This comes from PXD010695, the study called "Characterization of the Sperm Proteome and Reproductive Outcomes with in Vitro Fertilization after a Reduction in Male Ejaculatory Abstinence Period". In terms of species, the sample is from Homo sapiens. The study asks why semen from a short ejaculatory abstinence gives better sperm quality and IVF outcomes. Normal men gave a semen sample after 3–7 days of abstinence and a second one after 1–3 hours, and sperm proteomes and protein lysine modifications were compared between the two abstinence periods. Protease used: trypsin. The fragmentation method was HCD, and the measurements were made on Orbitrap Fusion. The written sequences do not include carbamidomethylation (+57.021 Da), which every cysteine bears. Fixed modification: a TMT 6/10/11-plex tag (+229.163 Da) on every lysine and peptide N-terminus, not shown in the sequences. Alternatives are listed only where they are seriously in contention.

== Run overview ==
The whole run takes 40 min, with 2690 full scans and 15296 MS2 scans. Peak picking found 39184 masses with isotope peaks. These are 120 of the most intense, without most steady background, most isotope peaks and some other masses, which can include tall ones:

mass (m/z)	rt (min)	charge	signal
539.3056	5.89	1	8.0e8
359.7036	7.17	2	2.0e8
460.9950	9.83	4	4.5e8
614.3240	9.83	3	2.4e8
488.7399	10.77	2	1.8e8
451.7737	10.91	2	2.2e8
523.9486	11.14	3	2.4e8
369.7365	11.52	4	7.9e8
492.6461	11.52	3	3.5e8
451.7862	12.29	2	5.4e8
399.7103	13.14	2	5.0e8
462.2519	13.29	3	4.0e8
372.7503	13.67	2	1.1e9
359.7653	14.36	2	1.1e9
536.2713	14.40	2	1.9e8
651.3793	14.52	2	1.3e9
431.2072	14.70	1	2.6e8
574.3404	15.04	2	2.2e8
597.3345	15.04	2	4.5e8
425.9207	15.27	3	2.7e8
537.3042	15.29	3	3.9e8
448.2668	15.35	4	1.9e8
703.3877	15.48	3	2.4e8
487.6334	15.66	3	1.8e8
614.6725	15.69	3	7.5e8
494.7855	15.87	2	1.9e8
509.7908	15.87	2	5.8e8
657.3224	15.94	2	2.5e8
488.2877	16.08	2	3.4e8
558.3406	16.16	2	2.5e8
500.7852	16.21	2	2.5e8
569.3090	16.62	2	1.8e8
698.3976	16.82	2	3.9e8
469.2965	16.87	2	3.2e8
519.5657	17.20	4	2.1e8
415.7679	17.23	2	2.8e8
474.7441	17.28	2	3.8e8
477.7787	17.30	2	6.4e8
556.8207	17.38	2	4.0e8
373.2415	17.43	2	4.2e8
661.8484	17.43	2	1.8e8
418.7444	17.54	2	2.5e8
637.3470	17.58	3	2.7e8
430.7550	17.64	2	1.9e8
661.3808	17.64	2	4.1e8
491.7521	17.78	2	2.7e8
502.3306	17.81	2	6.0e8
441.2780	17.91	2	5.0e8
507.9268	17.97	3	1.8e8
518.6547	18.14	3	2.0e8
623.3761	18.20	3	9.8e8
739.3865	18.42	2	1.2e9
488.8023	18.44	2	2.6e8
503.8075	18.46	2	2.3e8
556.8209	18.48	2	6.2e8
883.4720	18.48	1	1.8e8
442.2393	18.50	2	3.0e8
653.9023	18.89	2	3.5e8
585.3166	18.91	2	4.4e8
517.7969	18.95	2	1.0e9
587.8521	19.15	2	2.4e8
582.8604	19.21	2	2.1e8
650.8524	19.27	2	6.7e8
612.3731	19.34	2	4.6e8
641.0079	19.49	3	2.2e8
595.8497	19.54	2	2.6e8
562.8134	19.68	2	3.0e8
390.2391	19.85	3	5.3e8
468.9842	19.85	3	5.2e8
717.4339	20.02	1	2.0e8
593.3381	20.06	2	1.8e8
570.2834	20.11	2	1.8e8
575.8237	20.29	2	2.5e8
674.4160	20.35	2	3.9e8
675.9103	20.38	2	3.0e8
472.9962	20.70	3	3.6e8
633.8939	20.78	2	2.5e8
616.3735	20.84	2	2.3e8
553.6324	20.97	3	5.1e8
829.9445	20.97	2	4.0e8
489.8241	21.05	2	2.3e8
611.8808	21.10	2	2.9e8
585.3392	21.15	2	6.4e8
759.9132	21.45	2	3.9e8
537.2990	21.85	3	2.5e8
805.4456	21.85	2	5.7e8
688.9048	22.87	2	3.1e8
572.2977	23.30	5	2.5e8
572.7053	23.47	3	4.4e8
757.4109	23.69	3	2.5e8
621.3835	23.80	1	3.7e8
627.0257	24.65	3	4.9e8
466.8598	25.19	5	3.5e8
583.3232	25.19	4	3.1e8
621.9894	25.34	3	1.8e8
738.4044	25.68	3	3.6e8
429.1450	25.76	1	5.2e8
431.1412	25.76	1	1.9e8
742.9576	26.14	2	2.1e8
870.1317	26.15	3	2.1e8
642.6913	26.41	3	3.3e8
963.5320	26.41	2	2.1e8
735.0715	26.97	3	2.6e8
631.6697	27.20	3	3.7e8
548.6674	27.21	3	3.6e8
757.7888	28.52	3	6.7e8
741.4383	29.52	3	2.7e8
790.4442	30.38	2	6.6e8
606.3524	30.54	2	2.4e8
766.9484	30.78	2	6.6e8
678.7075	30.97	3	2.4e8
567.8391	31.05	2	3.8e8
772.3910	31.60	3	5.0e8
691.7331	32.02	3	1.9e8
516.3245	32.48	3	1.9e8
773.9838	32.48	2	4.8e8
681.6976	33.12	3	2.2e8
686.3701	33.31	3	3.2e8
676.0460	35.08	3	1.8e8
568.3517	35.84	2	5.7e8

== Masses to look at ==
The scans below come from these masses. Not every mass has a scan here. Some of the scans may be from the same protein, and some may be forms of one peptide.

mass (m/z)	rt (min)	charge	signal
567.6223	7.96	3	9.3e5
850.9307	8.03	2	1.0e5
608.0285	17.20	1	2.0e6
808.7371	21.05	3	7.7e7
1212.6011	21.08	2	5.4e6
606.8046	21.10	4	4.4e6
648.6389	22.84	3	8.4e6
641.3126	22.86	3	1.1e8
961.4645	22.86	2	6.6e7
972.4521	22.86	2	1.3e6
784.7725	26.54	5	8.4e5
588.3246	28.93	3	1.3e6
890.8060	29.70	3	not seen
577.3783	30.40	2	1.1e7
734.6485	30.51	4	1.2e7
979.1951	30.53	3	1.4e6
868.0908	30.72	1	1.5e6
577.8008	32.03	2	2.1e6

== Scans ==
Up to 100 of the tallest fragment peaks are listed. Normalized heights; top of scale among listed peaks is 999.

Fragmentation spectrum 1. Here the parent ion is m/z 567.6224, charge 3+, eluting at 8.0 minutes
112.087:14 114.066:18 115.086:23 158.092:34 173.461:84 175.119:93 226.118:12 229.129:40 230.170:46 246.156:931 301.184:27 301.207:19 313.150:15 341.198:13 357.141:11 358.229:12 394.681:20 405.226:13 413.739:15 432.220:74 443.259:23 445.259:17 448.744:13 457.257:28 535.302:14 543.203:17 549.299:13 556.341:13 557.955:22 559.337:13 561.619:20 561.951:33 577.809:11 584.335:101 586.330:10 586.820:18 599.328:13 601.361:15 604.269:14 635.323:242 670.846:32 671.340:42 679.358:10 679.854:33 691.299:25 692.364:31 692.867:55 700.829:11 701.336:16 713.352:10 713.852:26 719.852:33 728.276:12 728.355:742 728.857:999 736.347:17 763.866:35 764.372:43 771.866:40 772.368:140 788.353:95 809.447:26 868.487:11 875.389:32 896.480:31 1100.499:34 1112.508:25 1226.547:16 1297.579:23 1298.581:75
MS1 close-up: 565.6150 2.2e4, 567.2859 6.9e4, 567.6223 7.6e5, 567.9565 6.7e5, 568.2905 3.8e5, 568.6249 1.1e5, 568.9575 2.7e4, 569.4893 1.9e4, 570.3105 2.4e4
Marked peaks: y1 +R = 175.119 | y2 +A = 246.156 | y4 +AD = 432.220 | y6 +GD = 604.269 | y7 +S = 691.299 | y8 +P = 788.353 | y8 2+ = 394.681 | y9 +S = 875.389 | y11 +PQ = 1100.499 | y14 2+ +GSR = 700.829 | b1 +A = 301.207 | b2 +G = 358.229 | b3 +S = 445.259 | b4 +R = 601.361 | b4 2+ = 301.184 | b6 2+ +PQ = 413.739 | b7 2+ +S = 457.257 | b9 2+ +PS = 549.299 | b10 2+ +G = 577.809 | b11 2+ +D = 635.323 | b12 2+ +A = 670.846 | b13 2+ +D = 728.355 | b14 2+ +A = 763.866 | y1-NH3 = 158.092 | y2-NH3 = 229.129 | b4-NH3 = 584.335 | b5-NH3 2+ = 341.198 | b6-NH3 = 809.447 | b6-NH3 2+ = 405.226 | b7-NH3 = 896.480 | b7-NH3 2+ = 448.744 | precursor-H2O 3+ = 561.619 | precursor-NH3 3+ = 561.951 | internal PQ = 226.118 | internal PQS = 313.150 | internal PSGD = 357.141 | internal PSGDAD = 543.203 | imm R-NH3 = 112.087 | whole tag = 230.170 | y14 2+ isotope = 701.336 | b13 2+ isotope = 728.857 | b14 2+ isotope = 764.372
Peptide: AGSRPQSPSGDADAR
Match probability: 99%
Other contenders: none
Source protein: Kelch repeat and BTB domain-containing protein 11 (KBTBD11, O94819)

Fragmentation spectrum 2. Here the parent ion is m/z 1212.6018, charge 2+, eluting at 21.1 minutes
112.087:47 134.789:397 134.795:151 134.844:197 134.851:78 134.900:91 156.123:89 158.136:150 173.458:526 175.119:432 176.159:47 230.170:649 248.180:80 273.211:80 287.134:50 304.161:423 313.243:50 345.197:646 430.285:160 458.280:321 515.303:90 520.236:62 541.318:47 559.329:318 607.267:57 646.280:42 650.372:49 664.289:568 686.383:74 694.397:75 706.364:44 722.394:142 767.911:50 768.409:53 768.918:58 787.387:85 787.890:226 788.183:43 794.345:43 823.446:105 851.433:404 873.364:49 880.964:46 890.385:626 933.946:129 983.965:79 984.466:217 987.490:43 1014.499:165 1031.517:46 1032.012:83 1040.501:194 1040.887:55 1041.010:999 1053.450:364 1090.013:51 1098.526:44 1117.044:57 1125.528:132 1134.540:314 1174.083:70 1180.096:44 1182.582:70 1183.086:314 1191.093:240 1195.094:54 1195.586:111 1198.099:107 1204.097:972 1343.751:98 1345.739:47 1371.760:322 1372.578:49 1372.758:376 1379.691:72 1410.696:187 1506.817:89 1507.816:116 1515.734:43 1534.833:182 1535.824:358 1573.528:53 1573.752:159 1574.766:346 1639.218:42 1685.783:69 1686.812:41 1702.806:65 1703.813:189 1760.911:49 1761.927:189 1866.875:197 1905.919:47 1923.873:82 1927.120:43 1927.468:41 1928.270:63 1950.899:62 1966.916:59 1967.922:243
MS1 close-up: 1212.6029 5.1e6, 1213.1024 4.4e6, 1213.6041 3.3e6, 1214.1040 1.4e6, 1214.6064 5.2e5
Marked peaks: y1 +R = 175.119 | y2 +E = 304.161 | y4 +SE = 520.236 | y5 +S = 607.267 | y6 +G = 664.289 | y8 +PE = 890.385 | y9 +Y = 1053.450 | y10 +K = 1410.696 | y11 +Y = 1573.752 | y11 2+ = 787.387 | y12 +E = 1702.806 | y14 +TY = 1966.916 | y14 2+ = 983.965 | y15 2+ +I = 1040.501 | b1 +D = 345.197 | b2 +I = 458.280 | b3 +T = 559.329 | b4 +Y = 722.394 | b5 +E = 851.433 | b6 +Y = 1014.499 | b7 +K = 1371.760 | b8 +Y = 1534.833 | b8 2+ = 767.911 | b10 +PE = 1760.911 | b10 2+ = 880.964 | y2-NH3 = 287.134 | y6-H2O = 646.280 | y8-NH3 = 873.364 | y12-NH3 = 1685.783 | b3-H2O = 541.318 | b13-H2O 2+ = 987.490 | b15-NH3 2+ = 1117.044 | a2 = 430.285 | a4 = 694.397 | a7 = 1343.751 | a8 = 1506.817 | precursor-NH3 2+ = 1204.097 | internal EYK = 650.372 | imm R-NH3 = 112.087 | whole tag = 230.170 | b8 2+ isotope = 768.409 | b7 isotope = 1372.758 | a8 isotope = 1507.816
Peptide: DITYEYKYPEGSSEER
Match probability: 99%
Other contenders: none
Source protein: Protein-glutamine gamma-glutamyltransferase 4 (TGM4, P49221)

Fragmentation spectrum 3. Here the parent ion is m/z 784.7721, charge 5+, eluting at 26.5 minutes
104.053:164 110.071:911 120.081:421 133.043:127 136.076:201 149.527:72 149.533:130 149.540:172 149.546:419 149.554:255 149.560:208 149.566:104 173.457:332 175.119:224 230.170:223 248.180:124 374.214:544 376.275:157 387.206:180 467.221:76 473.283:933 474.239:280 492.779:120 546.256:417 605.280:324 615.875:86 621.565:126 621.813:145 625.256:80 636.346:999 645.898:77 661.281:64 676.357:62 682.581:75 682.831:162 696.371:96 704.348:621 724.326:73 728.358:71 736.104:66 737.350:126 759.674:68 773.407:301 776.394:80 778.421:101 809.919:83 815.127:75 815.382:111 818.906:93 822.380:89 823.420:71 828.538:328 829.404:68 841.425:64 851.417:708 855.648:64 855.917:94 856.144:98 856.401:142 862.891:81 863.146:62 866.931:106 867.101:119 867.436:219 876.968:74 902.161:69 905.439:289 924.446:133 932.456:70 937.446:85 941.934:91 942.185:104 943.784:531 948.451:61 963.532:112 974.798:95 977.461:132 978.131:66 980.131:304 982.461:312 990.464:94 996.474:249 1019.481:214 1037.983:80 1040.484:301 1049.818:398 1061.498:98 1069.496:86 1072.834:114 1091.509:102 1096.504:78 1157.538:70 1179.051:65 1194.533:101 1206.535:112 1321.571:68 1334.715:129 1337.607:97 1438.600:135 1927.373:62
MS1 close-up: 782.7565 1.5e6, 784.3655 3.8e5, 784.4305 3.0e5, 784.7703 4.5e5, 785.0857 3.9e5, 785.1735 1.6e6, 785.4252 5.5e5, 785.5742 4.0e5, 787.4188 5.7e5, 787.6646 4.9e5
Marked peaks: y1 +R = 175.119 | y4 +GAA = 374.214 | y5 +V = 473.283 | y6 +Y = 636.346 | y7 +H = 773.407 | y7 2+ = 387.206 | y8 2+ +C = 467.221 | y9 +G = 990.464 | y10 +T = 1091.509 | y10 2+ = 546.256 | y11 +D = 1206.535 | y12 +N(deam) = 1321.571 | y12 2+ = 661.281 | y23 3+ = 980.131 | y25 3+ +FM = 1072.834 | b2 +ED = 474.239 | b3 +M = 605.280 | b4 +V = 704.348 | b5 +F = 851.417 | b6 +M = 982.461 | b8 +PD = 1194.533 | b10 +ED = 1438.600 | b14 3+ = 737.350 | b16 3+ +YI = 829.404 | b17 3+ +L = 867.101 | b18 3+ +N(deam) = 905.439 | b19 3+ +D = 943.784 | b20 3+ +T = 977.461 | b21 3+ +G = 996.474 | b22 3+ +C = 1049.818 | b7-H2O = 1061.498 | a4 = 676.357 | a5 = 823.420 | imm M = 104.053 | imm H = 110.071 | imm F = 120.081 | imm C(cam) = 133.043 | imm Y = 136.076 | whole tag = 230.170 | b17 3+ isotope = 867.436
Peptide: EDMVFMPDEDERKEYILN(deam)DTGCHYVGAAR
Match probability: 98%
Other contenders: none
Source protein: Protein-glutamine gamma-glutamyltransferase 4 (TGM4, P49221)

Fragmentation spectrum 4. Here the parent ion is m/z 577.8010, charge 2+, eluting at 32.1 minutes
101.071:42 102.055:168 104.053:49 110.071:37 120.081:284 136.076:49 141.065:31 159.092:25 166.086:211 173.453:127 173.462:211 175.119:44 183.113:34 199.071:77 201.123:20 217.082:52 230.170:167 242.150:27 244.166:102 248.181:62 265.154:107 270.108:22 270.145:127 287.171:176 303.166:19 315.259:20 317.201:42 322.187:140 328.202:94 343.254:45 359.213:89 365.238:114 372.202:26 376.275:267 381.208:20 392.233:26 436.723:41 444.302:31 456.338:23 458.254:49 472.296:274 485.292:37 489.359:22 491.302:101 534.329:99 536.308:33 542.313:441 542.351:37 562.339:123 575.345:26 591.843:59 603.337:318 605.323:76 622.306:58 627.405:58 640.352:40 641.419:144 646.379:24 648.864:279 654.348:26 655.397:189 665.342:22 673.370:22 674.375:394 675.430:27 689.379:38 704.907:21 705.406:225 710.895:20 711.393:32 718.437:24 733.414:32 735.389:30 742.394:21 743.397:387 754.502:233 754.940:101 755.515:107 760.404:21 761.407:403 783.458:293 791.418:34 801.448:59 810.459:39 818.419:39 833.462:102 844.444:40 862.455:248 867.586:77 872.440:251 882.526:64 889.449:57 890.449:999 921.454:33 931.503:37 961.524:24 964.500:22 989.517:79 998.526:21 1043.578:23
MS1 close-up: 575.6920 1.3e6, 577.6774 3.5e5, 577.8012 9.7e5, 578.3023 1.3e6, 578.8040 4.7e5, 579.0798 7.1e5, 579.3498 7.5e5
Marked peaks: y1 +F = 166.086 | y2 +V = 265.154 | b1 +E = 359.213 | b2 +I = 472.296 | b3 +M = 603.337 | b4 +A = 674.375 | b5 +S = 761.407 | b6 +E = 890.449 | b7 +V = 989.517 | b5-H2O = 743.397 | b6-H2O = 872.440 | a2 = 444.302 | a3 = 575.345 | a4 = 646.379 | a5 = 733.414 | a6 = 862.455 | a7 = 961.524 | imm E = 102.055 | imm M = 104.053 | imm F = 120.081 | whole tag = 230.170
Peptide: EIMASEVF
Match probability: 99%
Other contenders: none
Source protein: Protein-glutamine gamma-glutamyltransferase 4 (TGM4, P49221)

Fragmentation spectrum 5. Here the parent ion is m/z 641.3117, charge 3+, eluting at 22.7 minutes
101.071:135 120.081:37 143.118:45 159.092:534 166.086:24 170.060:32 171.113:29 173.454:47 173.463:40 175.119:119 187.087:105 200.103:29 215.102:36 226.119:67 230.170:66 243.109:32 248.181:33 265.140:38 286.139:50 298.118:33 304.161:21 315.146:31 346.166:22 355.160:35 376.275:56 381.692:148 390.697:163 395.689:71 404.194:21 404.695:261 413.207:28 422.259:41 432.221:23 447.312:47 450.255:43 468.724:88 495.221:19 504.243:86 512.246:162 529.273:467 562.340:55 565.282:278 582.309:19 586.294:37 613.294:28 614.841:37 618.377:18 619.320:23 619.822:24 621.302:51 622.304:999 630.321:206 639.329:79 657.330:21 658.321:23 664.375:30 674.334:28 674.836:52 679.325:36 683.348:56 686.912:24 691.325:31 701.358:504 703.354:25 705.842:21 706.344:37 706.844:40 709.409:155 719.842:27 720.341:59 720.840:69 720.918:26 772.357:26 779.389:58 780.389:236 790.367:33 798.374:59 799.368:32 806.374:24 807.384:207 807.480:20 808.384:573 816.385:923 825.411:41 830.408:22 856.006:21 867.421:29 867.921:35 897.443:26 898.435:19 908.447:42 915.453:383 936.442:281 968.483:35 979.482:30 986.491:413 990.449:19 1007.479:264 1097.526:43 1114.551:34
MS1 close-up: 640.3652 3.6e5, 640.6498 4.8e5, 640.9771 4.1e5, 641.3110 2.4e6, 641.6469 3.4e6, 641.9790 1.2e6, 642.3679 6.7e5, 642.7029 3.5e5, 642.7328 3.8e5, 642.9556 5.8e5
Marked peaks: y1 +R = 175.119 | y2 +E = 304.161 | y3 +Q = 432.221 | y4 +P = 529.273 | y4 2+ = 265.140 | y5 +T = 630.321 | y6 +A = 701.358 | y7 +D = 816.385 | y8 +V = 915.453 | y9 +A = 986.491 | y10 +Q = 1114.551 | y12 2+ +GW = 679.325 | b2 +GY = 450.255 | b3 +D = 565.282 | b4 +G = 622.304 | b5 +W = 808.384 | b6 +Q = 936.442 | b7 +A = 1007.479 | y4-NH3 = 512.246 | y5-NH3 = 613.294 | y6-H2O = 683.348 | y7-H2O = 798.374 | y8-H2O = 897.443 | y8-NH3 = 898.435 | y9-H2O = 968.483 | y10-NH3 = 1097.526 | b5-H2O = 790.367 | b7-NH3 = 990.449 | a2 = 422.259 | a5 = 780.389 | a6 = 908.447 | a7 = 979.482 | internal AV-CO = 143.118 | internal AV = 171.113 | internal QA = 200.103 | internal VD = 215.102 | internal PQ = 226.119 | internal AVD = 286.139 | internal WQ = 315.146 | internal PQE = 355.160 | imm Q = 101.071 | imm W = 159.092 | whole tag = 230.170
Peptide: GYDGWQAVDATPQER
Match probability: 99%
Other contenders: none
Source protein: Protein-glutamine gamma-glutamyltransferase 4 (TGM4, P49221)

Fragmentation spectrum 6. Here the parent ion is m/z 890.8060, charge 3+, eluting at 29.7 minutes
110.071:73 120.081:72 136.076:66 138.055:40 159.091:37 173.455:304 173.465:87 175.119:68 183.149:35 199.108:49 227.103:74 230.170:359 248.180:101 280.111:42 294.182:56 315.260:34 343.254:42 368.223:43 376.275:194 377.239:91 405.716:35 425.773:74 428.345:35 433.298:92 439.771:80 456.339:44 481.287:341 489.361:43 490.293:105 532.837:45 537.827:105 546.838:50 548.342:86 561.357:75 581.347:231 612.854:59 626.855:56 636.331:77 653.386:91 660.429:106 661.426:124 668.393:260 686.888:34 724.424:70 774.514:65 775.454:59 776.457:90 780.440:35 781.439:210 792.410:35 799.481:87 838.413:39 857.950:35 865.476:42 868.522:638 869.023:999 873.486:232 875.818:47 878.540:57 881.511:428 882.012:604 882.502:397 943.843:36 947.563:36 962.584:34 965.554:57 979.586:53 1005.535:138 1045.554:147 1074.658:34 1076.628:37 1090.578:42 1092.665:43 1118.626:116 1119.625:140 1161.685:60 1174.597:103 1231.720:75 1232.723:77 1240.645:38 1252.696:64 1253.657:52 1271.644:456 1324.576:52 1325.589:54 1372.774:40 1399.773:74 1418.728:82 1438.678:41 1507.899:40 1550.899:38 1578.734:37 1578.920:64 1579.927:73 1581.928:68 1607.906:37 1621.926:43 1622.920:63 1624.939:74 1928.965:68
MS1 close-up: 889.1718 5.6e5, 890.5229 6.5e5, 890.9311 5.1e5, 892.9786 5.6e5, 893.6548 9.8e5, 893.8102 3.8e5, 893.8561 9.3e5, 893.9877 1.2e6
Marked peaks: y3 +NKY = 653.386 | y4 +A = 724.424 | y5 +G = 781.439 | y6 +T = 882.502 | y7 +Y = 1045.554 | y8 +E = 1174.597 | y9 +P = 1271.644 | y9 2+ = 636.331 | y10 +F = 1418.728 | y11 +C = 1578.734 | b1 +I = 343.254 | b4 +THS = 668.393 | b6 +PL = 878.540 | b6 2+ = 439.771 | b7 +T = 979.586 | b7 2+ = 490.293 | b8 +I = 1092.665 | b8 2+ = 546.838 | b9 +C = 1252.696 | b9 2+ = 626.855 | b10 +F = 1399.773 | y6-NH3 = 865.476 | y9-H2O = 1253.657 | b7-H2O 2+ = 481.287 | b8-H2O = 1074.658 | b8-H2O 2+ = 537.827 | b15-H2O = 1928.965 | a1 = 315.260 | imm H = 110.071 | imm F = 120.081 | imm Y = 136.076 | whole tag = 230.170
Peptide: ITHSPLTICFPEYTGANKY
Match probability: 99%
Other contenders: none
Source protein: Guanine nucleotide-binding protein G(i) subunit alpha-2 (GNAI2, P04899)

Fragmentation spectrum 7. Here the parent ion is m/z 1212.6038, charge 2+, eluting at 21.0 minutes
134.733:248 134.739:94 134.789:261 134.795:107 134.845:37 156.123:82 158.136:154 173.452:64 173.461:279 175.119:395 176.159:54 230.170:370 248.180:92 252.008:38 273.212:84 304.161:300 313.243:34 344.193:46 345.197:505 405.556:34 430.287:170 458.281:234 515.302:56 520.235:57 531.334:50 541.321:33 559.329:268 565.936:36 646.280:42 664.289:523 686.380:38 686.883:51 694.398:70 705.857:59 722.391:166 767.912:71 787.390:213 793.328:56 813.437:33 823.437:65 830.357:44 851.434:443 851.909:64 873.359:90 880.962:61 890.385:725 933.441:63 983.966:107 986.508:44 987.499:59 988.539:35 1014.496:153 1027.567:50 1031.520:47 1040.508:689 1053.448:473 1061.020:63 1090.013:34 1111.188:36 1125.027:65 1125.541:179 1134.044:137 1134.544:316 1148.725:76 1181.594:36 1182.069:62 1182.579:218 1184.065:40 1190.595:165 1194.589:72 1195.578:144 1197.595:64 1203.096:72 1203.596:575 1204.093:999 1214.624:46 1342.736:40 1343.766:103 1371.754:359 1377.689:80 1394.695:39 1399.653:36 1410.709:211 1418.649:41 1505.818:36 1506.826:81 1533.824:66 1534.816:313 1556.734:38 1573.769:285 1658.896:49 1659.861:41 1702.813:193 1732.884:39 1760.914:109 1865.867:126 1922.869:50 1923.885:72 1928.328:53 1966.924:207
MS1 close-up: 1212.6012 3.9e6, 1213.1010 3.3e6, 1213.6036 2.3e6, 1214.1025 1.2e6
The same precursor as scan 2 and at about the same time. The peaks in common include scan 2's y9, y10, y11, y11 2+, y12, y14, y14 2+ and y15 2+.
Marked peaks: y1 +R = 175.119 | y2 +E = 304.161 | y4 +SE = 520.235 | y6 +GS = 664.289 | y7 +E = 793.328 | y8 +P = 890.385 | y9 +Y = 1053.448 | y10 +K = 1410.709 | y10 2+ = 705.857 | y11 +Y = 1573.769 | y11 2+ = 787.390 | y12 +E = 1702.813 | y12 2+ = 851.909 | y13 +Y = 1865.867 | y13 2+ = 933.441 | y14 +T = 1966.924 | y14 2+ = 983.966 | y15 2+ +I = 1040.508 | b1 +D = 345.197 | b2 +I = 458.281 | b3 +T = 559.329 | b4 +Y = 722.391 | b5 +E = 851.434 | b6 +Y = 1014.496 | b7 +K = 1371.754 | b8 +Y = 1534.816 | b8 2+ = 767.912 | b10 +PE = 1760.914 | b10 2+ = 880.962 | b14 2+ = 1061.020 | b15 2+ +E = 1125.541 | y6-H2O = 646.280 | y8-NH3 = 873.359 | y11-NH3 = 1556.734 | b3-H2O = 541.321 | b13-H2O 2+ = 987.499 | a2 = 430.287 | a3 = 531.334 | a4 = 694.398 | a5 = 823.437 | a6 = 986.508 | a7 = 1343.766 | a8 = 1506.826 | precursor-H2O 2+ = 1203.596 | precursor-NH3 2+ = 1204.093 | internal YEYK = 813.437 | whole tag = 230.170
Peptide: DITYEYKYPEGSSEER
Match probability: 99%
Other contenders: none
Source protein: Protein-glutamine gamma-glutamyltransferase 4 (TGM4, P49221)

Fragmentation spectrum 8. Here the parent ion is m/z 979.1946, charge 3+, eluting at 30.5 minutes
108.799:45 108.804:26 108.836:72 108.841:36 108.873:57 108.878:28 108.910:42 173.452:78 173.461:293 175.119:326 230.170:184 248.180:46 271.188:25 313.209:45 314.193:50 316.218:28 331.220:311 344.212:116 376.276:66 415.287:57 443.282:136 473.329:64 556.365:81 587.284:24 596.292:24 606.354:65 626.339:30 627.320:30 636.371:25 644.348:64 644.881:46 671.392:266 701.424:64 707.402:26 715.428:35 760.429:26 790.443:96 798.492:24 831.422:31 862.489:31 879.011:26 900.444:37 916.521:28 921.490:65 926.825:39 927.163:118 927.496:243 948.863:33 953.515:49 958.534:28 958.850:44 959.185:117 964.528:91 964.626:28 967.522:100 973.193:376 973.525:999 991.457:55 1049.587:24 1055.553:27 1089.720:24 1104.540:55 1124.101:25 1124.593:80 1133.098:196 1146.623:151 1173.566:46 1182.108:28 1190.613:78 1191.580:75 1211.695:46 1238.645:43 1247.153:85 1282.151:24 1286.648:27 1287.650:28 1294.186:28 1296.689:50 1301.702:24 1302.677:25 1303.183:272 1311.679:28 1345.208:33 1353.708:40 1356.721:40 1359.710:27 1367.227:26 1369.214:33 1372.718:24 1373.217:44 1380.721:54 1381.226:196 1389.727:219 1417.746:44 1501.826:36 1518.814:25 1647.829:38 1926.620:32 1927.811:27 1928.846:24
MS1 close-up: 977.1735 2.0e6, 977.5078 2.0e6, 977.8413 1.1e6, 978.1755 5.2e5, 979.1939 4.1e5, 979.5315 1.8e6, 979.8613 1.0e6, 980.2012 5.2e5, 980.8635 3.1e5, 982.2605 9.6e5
Marked peaks: y1 +R = 175.119 | y2 +R = 331.220 | y5 +PTD = 644.348 | y9 2+ = 644.881 | y14 2+ = 916.521 | y17 2+ +CCI = 1133.098 | y18 2+ +D = 1190.613 | y19 2+ +L = 1247.153 | y20 2+ +V = 1296.689 | b1 +N = 344.212 | b2 +V = 443.282 | b3 +L = 556.365 | b4 +D = 671.392 | b5 +C = 831.422 | b6 +C = 991.457 | b7 +I = 1104.540 | b8 +S = 1191.580 | b10 +LL = 1417.746 | b12 +TE = 1647.829 | b16 2+ = 1146.623 | b19 2+ +PTD = 1303.183 | b20 2+ +R = 1381.226 | y2-H2O = 313.209 | y2-NH3 = 314.193 | y5-H2O = 626.339 | y5-NH3 = 627.320 | y9-NH3 2+ = 636.371 | y11-NH3 = 1501.826 | y17-H2O 2+ = 1124.101 | y17-NH3 2+ = 1124.593 | y18-NH3 2+ = 1182.108 | y19-NH3 2+ = 1238.645 | b8-H2O = 1173.566 | b9-H2O = 1286.648 | b19-H2O 2+ = 1294.186 | b20-NH3 2+ = 1372.718 | a1 = 316.218 | a2 = 415.287 | precursor-H2O 3+ = 973.193 | precursor-NH3 3+ = 973.525 | whole tag = 230.170 | b9-H2O isotope = 1287.650 | b20-NH3 2+ isotope = 1373.217
Peptide: NVLDCCISLLTESSLKPTDRR
Match probability: 99%
Other contenders: none
Source protein: Protein-glutamine gamma-glutamyltransferase 4 (TGM4, P49221)

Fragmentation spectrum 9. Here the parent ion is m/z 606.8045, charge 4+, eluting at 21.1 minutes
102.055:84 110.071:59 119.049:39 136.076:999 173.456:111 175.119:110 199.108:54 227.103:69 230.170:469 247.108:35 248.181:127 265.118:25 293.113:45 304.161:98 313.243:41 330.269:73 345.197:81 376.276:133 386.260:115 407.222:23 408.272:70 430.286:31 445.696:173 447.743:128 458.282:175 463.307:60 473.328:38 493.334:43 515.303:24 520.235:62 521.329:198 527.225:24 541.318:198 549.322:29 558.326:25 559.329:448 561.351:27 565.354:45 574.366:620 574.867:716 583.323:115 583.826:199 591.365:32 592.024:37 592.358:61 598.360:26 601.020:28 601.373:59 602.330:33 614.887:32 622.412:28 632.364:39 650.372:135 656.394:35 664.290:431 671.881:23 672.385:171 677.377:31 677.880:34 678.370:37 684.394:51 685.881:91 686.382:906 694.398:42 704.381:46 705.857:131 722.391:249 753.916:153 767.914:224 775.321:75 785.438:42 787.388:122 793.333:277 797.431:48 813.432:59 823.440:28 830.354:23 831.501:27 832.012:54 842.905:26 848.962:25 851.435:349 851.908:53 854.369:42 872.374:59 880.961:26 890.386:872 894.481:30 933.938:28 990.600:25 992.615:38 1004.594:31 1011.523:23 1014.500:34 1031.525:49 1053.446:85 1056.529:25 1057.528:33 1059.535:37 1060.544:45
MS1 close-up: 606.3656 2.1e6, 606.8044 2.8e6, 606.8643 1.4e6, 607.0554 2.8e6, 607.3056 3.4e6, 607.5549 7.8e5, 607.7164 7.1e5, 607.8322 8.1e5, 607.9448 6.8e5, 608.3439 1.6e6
Same neutral mass as scan 2, in a different charge state and at about the same time. Shared peaks include that scan's b10 2+, y1, y2, y4, y6, y8, y9 and y11 2+.
Marked peaks: y1 +R = 175.119 | y2 +E = 304.161 | y4 +SE = 520.235 | y6 +GS = 664.290 | y7 +E = 793.333 | y8 +P = 890.386 | y8 2+ = 445.696 | y9 +Y = 1053.446 | y9 2+ = 527.225 | y10 2+ +K = 705.857 | y11 2+ +Y = 787.388 | y12 2+ +E = 851.908 | b1 +D = 345.197 | b2 +I = 458.282 | b3 +T = 559.329 | b4 +Y = 722.391 | b5 +E = 851.435 | b6 +Y = 1014.500 | b7 2+ +K = 686.382 | b8 2+ +Y = 767.914 | b10 2+ +PE = 880.961 | y7-H2O = 775.321 | y8-H2O = 872.374 | y12-H2O 2+ = 842.905 | b3-H2O = 541.318 | b4-H2O = 704.381 | b7-H2O 2+ = 677.377 | a2 = 430.286 | a4 = 694.398 | a5 = 823.440 | internal PE-CO = 199.108 | internal PE = 227.103 | internal TY-H2O = 247.108 | internal TY = 265.118 | internal YE = 293.113 | internal YK-CO = 493.334 | internal YK = 521.329 | internal EYK-H2O = 632.364 | internal EYK = 650.372 | internal YKY = 684.394 | internal YEYK = 813.432 | imm E = 102.055 | imm Y = 136.076 | whole tag = 230.170 | b7-H2O 2+ isotope = 677.880
Peptide: DITYEYKYPEGSSEER
Match probability: 99%
Other contenders: none
Source protein: Protein-glutamine gamma-glutamyltransferase 4 (TGM4, P49221)

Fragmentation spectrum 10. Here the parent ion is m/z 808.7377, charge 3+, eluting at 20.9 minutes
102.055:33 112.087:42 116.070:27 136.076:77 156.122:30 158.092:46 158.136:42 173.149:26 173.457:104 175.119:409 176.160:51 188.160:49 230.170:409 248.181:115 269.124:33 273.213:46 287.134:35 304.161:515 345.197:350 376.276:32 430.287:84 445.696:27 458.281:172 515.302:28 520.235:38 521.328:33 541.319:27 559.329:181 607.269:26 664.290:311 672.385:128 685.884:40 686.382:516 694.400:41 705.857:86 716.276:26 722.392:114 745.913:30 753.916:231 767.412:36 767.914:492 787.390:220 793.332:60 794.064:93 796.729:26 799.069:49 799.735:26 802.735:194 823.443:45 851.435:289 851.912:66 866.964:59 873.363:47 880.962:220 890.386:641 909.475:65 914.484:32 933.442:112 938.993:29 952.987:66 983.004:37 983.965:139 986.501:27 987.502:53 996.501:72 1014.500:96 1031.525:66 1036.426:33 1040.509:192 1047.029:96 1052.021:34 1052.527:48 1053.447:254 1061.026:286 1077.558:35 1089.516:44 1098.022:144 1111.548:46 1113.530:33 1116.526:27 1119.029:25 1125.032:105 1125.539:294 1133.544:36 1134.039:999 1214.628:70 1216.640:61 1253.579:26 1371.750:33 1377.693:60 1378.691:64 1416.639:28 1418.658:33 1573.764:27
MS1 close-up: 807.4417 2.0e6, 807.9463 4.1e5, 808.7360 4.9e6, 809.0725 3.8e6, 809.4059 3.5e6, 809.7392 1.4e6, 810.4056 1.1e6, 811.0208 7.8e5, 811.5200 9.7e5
The same neutral mass as scan 7, at another charge and at about the same time. The peaks in common include scan 7's y9, y10 2+, y11, y11 2+, y12 2+, y13 2+, y14 2+ and y15 2+.
Marked peaks: y1 +R = 175.119 | y2 +E = 304.161 | y4 +SE = 520.235 | y5 +S = 607.269 | y6 +G = 664.290 | y7 +E = 793.332 | y8 +P = 890.386 | y8 2+ = 445.696 | y9 +Y = 1053.447 | y10 2+ +K = 705.857 | y11 +Y = 1573.764 | y11 2+ = 787.390 | y12 2+ +E = 851.912 | y13 2+ +Y = 933.442 | y14 2+ +T = 983.965 | y15 2+ +I = 1040.509 | b1 +D = 345.197 | b2 +I = 458.281 | b3 +T = 559.329 | b4 +Y = 722.392 | b5 +E = 851.435 | b6 +Y = 1014.500 | b7 +K = 1371.750 | b7 2+ = 686.382 | b8 2+ +Y = 767.914 | b10 2+ +PE = 880.962 | b11 2+ +G = 909.475 | b12 2+ +S = 952.987 | b13 2+ +S = 996.501 | b14 2+ +E = 1061.026 | b15 2+ +E = 1125.539 | y1-NH3 = 158.092 | y2-NH3 = 287.134 | y8-NH3 = 873.363 | y9-NH3 = 1036.426 | b3-H2O = 541.319 | b13-H2O 2+ = 987.502 | b14-H2O 2+ = 1052.021 | a2 = 430.287 | a4 = 694.400 | a5 = 823.443 | a6 = 986.501 | precursor-H2O 3+ = 802.735 | internal YK = 521.328 | imm E = 102.055 | imm R-NH3 = 112.087 | imm Y = 136.076 | whole tag = 230.170 | b14-H2O 2+ isotope = 1052.527
Peptide: DITYEYKYPEGSSEER
Match probability: 99%
Other contenders: none
Source protein: Protein-glutamine gamma-glutamyltransferase 4 (TGM4, P49221)

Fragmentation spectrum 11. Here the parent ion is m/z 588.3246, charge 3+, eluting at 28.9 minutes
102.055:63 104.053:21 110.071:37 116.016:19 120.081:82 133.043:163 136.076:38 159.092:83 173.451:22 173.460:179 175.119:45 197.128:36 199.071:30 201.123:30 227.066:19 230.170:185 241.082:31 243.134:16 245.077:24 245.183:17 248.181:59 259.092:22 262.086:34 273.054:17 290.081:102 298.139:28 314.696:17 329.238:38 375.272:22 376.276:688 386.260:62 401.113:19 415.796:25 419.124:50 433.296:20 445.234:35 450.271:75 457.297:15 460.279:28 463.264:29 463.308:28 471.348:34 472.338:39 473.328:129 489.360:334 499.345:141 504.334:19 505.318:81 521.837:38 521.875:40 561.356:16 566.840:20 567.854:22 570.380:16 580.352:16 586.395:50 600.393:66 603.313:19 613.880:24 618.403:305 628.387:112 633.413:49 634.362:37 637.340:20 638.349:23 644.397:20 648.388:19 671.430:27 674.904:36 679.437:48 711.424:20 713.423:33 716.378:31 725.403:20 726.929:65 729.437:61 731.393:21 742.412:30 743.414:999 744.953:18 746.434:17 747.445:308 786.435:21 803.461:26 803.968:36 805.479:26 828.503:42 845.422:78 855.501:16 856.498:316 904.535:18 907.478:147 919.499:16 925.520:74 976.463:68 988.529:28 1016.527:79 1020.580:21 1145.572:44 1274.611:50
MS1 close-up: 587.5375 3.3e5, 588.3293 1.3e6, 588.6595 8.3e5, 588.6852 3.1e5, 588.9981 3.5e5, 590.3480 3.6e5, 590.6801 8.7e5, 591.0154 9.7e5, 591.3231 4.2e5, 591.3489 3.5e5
Marked peaks: y1 +K = 376.276 | y2 +I = 489.360 | y2 2+ = 245.183 | y3 +E = 618.403 | y4 +E = 747.445 | y5 +C = 907.478 | b1 +V = 329.238 | b2 +G = 386.260 | b3 +I = 499.345 | b4 +E = 628.387 | b5 +D = 743.414 | b6 +I = 856.498 | b7 +C = 1016.527 | b8 +E = 1145.572 | b9 +E = 1274.611 | y2-NH3 = 472.338 | y3-H2O = 600.393 | y4-H2O = 729.437 | y5-H2O 2+ = 445.234 | b5-H2O = 725.403 | a3 = 471.348 | a6 = 828.503 | a7 = 988.529 | internal ED-H2O = 227.066 | internal EE-H2O = 241.082 | internal IE = 243.134 | internal ED = 245.077 | internal EE = 259.092 | internal CE-CO = 262.086 | internal CE = 290.081 | internal CEE-H2O = 401.113 | internal CEE = 419.124 | imm E = 102.055 | imm C(cam) = 133.043 | whole tag = 230.170
Peptide: VGIEDICEEIK
Match probability: 99%
Other contenders: none
Source protein: Solute carrier organic anion transporter family member 6A1 (SLCO6A1, Q86UG4)

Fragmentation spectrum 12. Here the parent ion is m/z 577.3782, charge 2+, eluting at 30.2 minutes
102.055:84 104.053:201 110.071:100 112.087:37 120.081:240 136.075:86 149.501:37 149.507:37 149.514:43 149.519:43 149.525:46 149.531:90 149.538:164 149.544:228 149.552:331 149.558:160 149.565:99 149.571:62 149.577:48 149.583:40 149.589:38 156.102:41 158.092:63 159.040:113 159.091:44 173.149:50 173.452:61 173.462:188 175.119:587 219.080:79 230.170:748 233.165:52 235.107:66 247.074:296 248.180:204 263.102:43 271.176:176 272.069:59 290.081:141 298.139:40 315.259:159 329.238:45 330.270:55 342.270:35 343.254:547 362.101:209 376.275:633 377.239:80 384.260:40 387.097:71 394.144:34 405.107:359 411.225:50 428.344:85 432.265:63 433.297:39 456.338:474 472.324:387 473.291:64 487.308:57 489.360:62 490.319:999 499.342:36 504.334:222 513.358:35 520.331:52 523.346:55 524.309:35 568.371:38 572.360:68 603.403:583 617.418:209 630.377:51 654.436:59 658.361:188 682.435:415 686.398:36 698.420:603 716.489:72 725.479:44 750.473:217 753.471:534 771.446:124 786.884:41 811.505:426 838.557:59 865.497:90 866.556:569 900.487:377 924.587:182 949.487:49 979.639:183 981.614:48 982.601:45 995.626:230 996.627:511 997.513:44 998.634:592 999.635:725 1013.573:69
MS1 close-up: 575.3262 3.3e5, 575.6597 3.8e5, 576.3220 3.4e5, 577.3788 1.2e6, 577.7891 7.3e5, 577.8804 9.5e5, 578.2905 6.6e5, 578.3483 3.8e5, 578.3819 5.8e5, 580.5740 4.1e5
Marked peaks: y1 +R = 175.119 | y4 +ALI = 472.324 | y6 +PE = 698.420 | y7 +L = 811.505 | b1 +L = 343.254 | b2 +L = 456.338 | b4 +PE = 682.435 | b5 +A = 753.471 | b6 +L = 866.556 | b7 +I = 979.639 | y1-NH3 = 158.092 | y2-NH3 = 271.176 | y3-NH3 = 384.260 | a1 = 315.259 | a2 = 428.344 | a4 = 654.436 | a5 = 725.479 | a6 = 838.557 | precursor-H2O 2+ = 568.371 | internal PEA = 298.139 | internal LPEA = 411.225 | internal PEALI = 524.309 | imm E = 102.055 | imm R-NH3 = 112.087 | whole tag = 230.170
Peptide: LLPEALIR
Match probability: 85%
Other contenders: none
Source protein: Solute carrier organic anion transporter family member 6A1 (SLCO6A1, Q86UG4)

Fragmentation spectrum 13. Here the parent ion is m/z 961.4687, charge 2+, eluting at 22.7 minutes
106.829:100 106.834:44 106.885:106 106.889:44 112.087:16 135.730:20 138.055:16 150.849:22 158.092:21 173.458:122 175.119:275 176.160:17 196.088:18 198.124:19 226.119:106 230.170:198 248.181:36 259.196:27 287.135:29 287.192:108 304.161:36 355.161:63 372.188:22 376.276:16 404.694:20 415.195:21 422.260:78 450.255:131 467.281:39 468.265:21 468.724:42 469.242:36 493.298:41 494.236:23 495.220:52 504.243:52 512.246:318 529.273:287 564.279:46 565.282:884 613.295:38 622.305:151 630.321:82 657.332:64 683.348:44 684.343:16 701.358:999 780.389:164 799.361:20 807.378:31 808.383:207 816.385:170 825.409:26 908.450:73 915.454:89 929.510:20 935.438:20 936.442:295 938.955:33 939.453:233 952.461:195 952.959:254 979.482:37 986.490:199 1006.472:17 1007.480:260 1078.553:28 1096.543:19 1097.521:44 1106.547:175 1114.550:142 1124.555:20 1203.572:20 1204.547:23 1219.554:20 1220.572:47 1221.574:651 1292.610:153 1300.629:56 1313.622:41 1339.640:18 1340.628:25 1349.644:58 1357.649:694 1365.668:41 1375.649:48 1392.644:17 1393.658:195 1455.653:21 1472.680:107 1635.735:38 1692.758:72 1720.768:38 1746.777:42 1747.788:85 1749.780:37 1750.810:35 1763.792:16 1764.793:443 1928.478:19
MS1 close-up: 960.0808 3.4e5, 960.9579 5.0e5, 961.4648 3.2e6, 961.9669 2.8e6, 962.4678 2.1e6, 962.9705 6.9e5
The same neutral mass as scan 5, in a different charge state and at about the same time. Recurring here: scan 5's y2, y4, y5, y6, y7, y8, y9 and y10.
Marked peaks: y1 +R = 175.119 | y2 +E = 304.161 | y4 +PQ = 529.273 | y5 +T = 630.321 | y6 +A = 701.358 | y7 +D = 816.385 | y8 +V = 915.454 | y9 +A = 986.490 | y10 +Q = 1114.550 | y11 +W = 1300.629 | y12 +G = 1357.649 | y13 +D = 1472.680 | y14 +Y = 1635.735 | b1 +G = 287.192 | b2 +Y = 450.255 | b3 +D = 565.282 | b4 +G = 622.305 | b5 +W = 808.383 | b6 +Q = 936.442 | b7 +A = 1007.480 | b8 +V = 1106.547 | b9 +D = 1221.574 | b10 +A = 1292.610 | b11 +T = 1393.658 | y1-NH3 = 158.092 | y2-NH3 = 287.135 | y3-NH3 = 415.195 | y4-NH3 = 512.246 | y5-NH3 = 613.295 | y6-H2O = 683.348 | y7-NH3 = 799.361 | y10-H2O = 1096.543 | y10-NH3 = 1097.521 | y12-H2O = 1339.640 | y12-NH3 = 1340.628 | y13-NH3 = 1455.653 | b9-H2O = 1203.572 | b9-NH3 = 1204.547 | b11-H2O = 1375.649 | a1 = 259.196 | a2 = 422.260 | a5 = 780.389 | a6 = 908.450 | a7 = 979.482 | a8 = 1078.553 | a11 = 1365.668 | precursor-H2O 2+ = 952.461 | precursor-NH3 2+ = 952.959 | internal PQ-CO = 198.124 | internal PQ = 226.119 | internal PQE = 355.161 | imm R-NH3 = 112.087 | whole tag = 230.170
Peptide: GYDGWQAVDATPQER
Match probability: 99%
Other contenders: none
Source protein: Protein-glutamine gamma-glutamyltransferase 4 (TGM4, P49221)

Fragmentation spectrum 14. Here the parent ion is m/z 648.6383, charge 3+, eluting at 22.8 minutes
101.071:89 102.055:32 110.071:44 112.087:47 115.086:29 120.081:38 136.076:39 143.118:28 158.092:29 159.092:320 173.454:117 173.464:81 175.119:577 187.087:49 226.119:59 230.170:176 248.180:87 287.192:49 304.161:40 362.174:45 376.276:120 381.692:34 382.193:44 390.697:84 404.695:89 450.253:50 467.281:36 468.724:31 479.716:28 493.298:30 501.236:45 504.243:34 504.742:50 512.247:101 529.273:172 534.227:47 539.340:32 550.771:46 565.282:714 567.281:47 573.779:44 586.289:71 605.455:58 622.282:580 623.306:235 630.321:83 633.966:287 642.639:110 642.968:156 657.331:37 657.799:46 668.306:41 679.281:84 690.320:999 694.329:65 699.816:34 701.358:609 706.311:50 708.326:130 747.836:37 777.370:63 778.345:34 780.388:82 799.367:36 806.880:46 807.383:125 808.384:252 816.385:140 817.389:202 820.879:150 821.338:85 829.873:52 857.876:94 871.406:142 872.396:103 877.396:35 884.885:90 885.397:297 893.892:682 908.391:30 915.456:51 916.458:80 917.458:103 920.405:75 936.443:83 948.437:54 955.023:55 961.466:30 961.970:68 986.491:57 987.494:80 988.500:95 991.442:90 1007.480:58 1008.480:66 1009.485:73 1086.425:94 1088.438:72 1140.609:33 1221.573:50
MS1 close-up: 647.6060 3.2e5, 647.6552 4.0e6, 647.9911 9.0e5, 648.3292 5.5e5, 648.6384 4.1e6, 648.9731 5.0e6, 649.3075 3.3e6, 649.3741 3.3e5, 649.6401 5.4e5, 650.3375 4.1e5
Compared with scan 13, the neutral mass is about 21.97 Da heavier. Recurring here: that scan's b5, b6, b7, y1, y2, y4, y5 and y6. Shifted by that mass: scan 13's y9 to 1008.480.
Marked peaks: y1 +R = 175.119 | y2 +E = 304.161 | y4 +PQ = 529.273 | y5 +T = 630.321 | y6 +A = 701.358 | y9 +AVD(na) = 1008.480 | y9 2+ = 504.742 | y12 2+ +GWQ = 690.320 | y13 2+ +D = 747.836 | b1 +G = 287.192 | b2 +Y = 450.253 | b3 +D = 565.282 | b5 +GW = 808.384 | b6 +Q = 936.443 | b7 +A = 1007.480 | y1-NH3 = 158.092 | y4-NH3 = 512.247 | y7-NH3 = 821.338 | y8-NH3 = 920.405 | y9-NH3 = 991.442 | a5 = 780.388 | precursor-H2O 3+ = 642.639 | precursor-NH3 3+ = 642.968 | internal PQ = 226.119 | imm Q = 101.071 | imm E = 102.055 | imm R-NH3 = 112.087 | imm Y = 136.076 | imm W = 159.092 | whole tag = 230.170 | y9 isotope = 1009.485
Peptide: GYDGWQAVDATPQER with a sodium ion in place of a proton (+21.982 Da); the site is not settled
Match probability: 90%
Other contenders: none
Source protein: Protein-glutamine gamma-glutamyltransferase 4 (TGM4, P49221)

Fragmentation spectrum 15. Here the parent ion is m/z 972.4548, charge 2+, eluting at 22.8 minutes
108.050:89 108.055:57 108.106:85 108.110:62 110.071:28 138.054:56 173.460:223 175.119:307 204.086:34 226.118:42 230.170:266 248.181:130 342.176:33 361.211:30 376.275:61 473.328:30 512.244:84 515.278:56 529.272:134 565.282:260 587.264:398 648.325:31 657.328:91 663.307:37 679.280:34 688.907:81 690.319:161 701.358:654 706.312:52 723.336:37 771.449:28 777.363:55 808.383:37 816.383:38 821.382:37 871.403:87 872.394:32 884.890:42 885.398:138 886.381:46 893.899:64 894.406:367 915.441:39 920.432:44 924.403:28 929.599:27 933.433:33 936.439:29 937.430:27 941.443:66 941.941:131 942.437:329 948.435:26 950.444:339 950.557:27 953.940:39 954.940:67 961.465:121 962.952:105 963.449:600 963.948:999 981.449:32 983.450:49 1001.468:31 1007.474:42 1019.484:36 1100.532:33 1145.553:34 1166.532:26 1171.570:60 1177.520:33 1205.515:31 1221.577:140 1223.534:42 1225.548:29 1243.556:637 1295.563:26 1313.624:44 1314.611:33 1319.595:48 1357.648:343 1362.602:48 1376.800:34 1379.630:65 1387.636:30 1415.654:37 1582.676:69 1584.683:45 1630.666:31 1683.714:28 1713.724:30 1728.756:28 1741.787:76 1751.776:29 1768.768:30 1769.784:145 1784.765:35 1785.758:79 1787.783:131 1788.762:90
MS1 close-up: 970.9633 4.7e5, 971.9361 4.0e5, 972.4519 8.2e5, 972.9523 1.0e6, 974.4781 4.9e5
Same neutral mass as scan 14, in a different charge state and at about the same time. Shared peaks include scan 14's b3, b5, b6, b7, y1, y4, y6 and y12 2+.
Marked peaks: y1 +R = 175.119 | y4 +PQE = 529.272 | y6 +AT = 701.358 | y8 +VD(na) = 937.430 | y12 = 1379.630 | y12 2+ = 690.319 | b3 +GYD = 565.282 | b5 +GW = 808.383 | b6 +Q = 936.439 | b7 +A = 1007.474 | b9 +VD(na) = 1243.556 | b14 = 1769.784 | y4-NH3 = 512.244 | y12-NH3 = 1362.602 | b9-H2O = 1225.548 | b14-H2O = 1751.776 | a14 = 1741.787 | precursor-H2O 2+ = 963.449 | precursor-NH3 2+ = 963.948 | internal PQ = 226.118 | whole tag = 230.170
Peptide: GYDGWQAVDATPQER + a sodium ion in place of a proton (+21.982 Da) (site open)
Match probability: 90%
Other contenders: none
Source protein: Protein-glutamine gamma-glutamyltransferase 4 (TGM4, P49221)

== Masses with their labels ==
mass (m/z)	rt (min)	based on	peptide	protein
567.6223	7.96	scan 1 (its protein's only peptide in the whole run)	AGSRPQSPSGDADAR	KBTBD11 (rests on one peptide)
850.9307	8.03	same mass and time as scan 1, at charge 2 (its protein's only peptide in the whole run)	AGSRPQSPSGDADAR	KBTBD11 (rests on one peptide)
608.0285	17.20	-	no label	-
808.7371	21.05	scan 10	DITYEYKYPEGSSEER	TGM4
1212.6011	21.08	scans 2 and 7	DITYEYKYPEGSSEER	TGM4
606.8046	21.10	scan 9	DITYEYKYPEGSSEER	TGM4
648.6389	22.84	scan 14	GYDGWQAVDATPQER and a sodium ion in place of a proton (+21.982 Da), position not fixed by the fragments	TGM4
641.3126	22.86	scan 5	GYDGWQAVDATPQER	TGM4
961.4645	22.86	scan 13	GYDGWQAVDATPQER	TGM4
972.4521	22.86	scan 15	GYDGWQAVDATPQER with a sodium ion in place of a proton (+21.982 Da) (unlocalised)	TGM4
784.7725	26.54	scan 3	EDMVFMPDEDERKEYILN(deam)DTGCHYVGAAR	TGM4
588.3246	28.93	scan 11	VGIEDICEEIK	SLCO6A1
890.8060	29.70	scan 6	ITHSPLTICFPEYTGANKY	GNAI2
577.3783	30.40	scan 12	LLPEALIR	SLCO6A1
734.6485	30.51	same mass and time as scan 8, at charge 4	NVLDCCISLLTESSLKPTDRR	TGM4
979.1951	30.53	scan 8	NVLDCCISLLTESSLKPTDRR	TGM4
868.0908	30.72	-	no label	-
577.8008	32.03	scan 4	EIMASEVF	TGM4

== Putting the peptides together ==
- Scans 2, 3, 4, 5, 7, 8, 9, 10, 13, 14 and 15: 5 peptides of Protein-glutamine gamma-glutamyltransferase 4 (TGM4, P49221). These scans cover residues 144-172, 187-207, 342-356, 433-448 and 574-581 of its 684 residues.
- Scans 11 and 12: 2 peptides of Solute carrier organic anion transporter family member 6A1 (SLCO6A1, Q86UG4). These scans cover residues 53-60 and 202-212 of its 719 residues.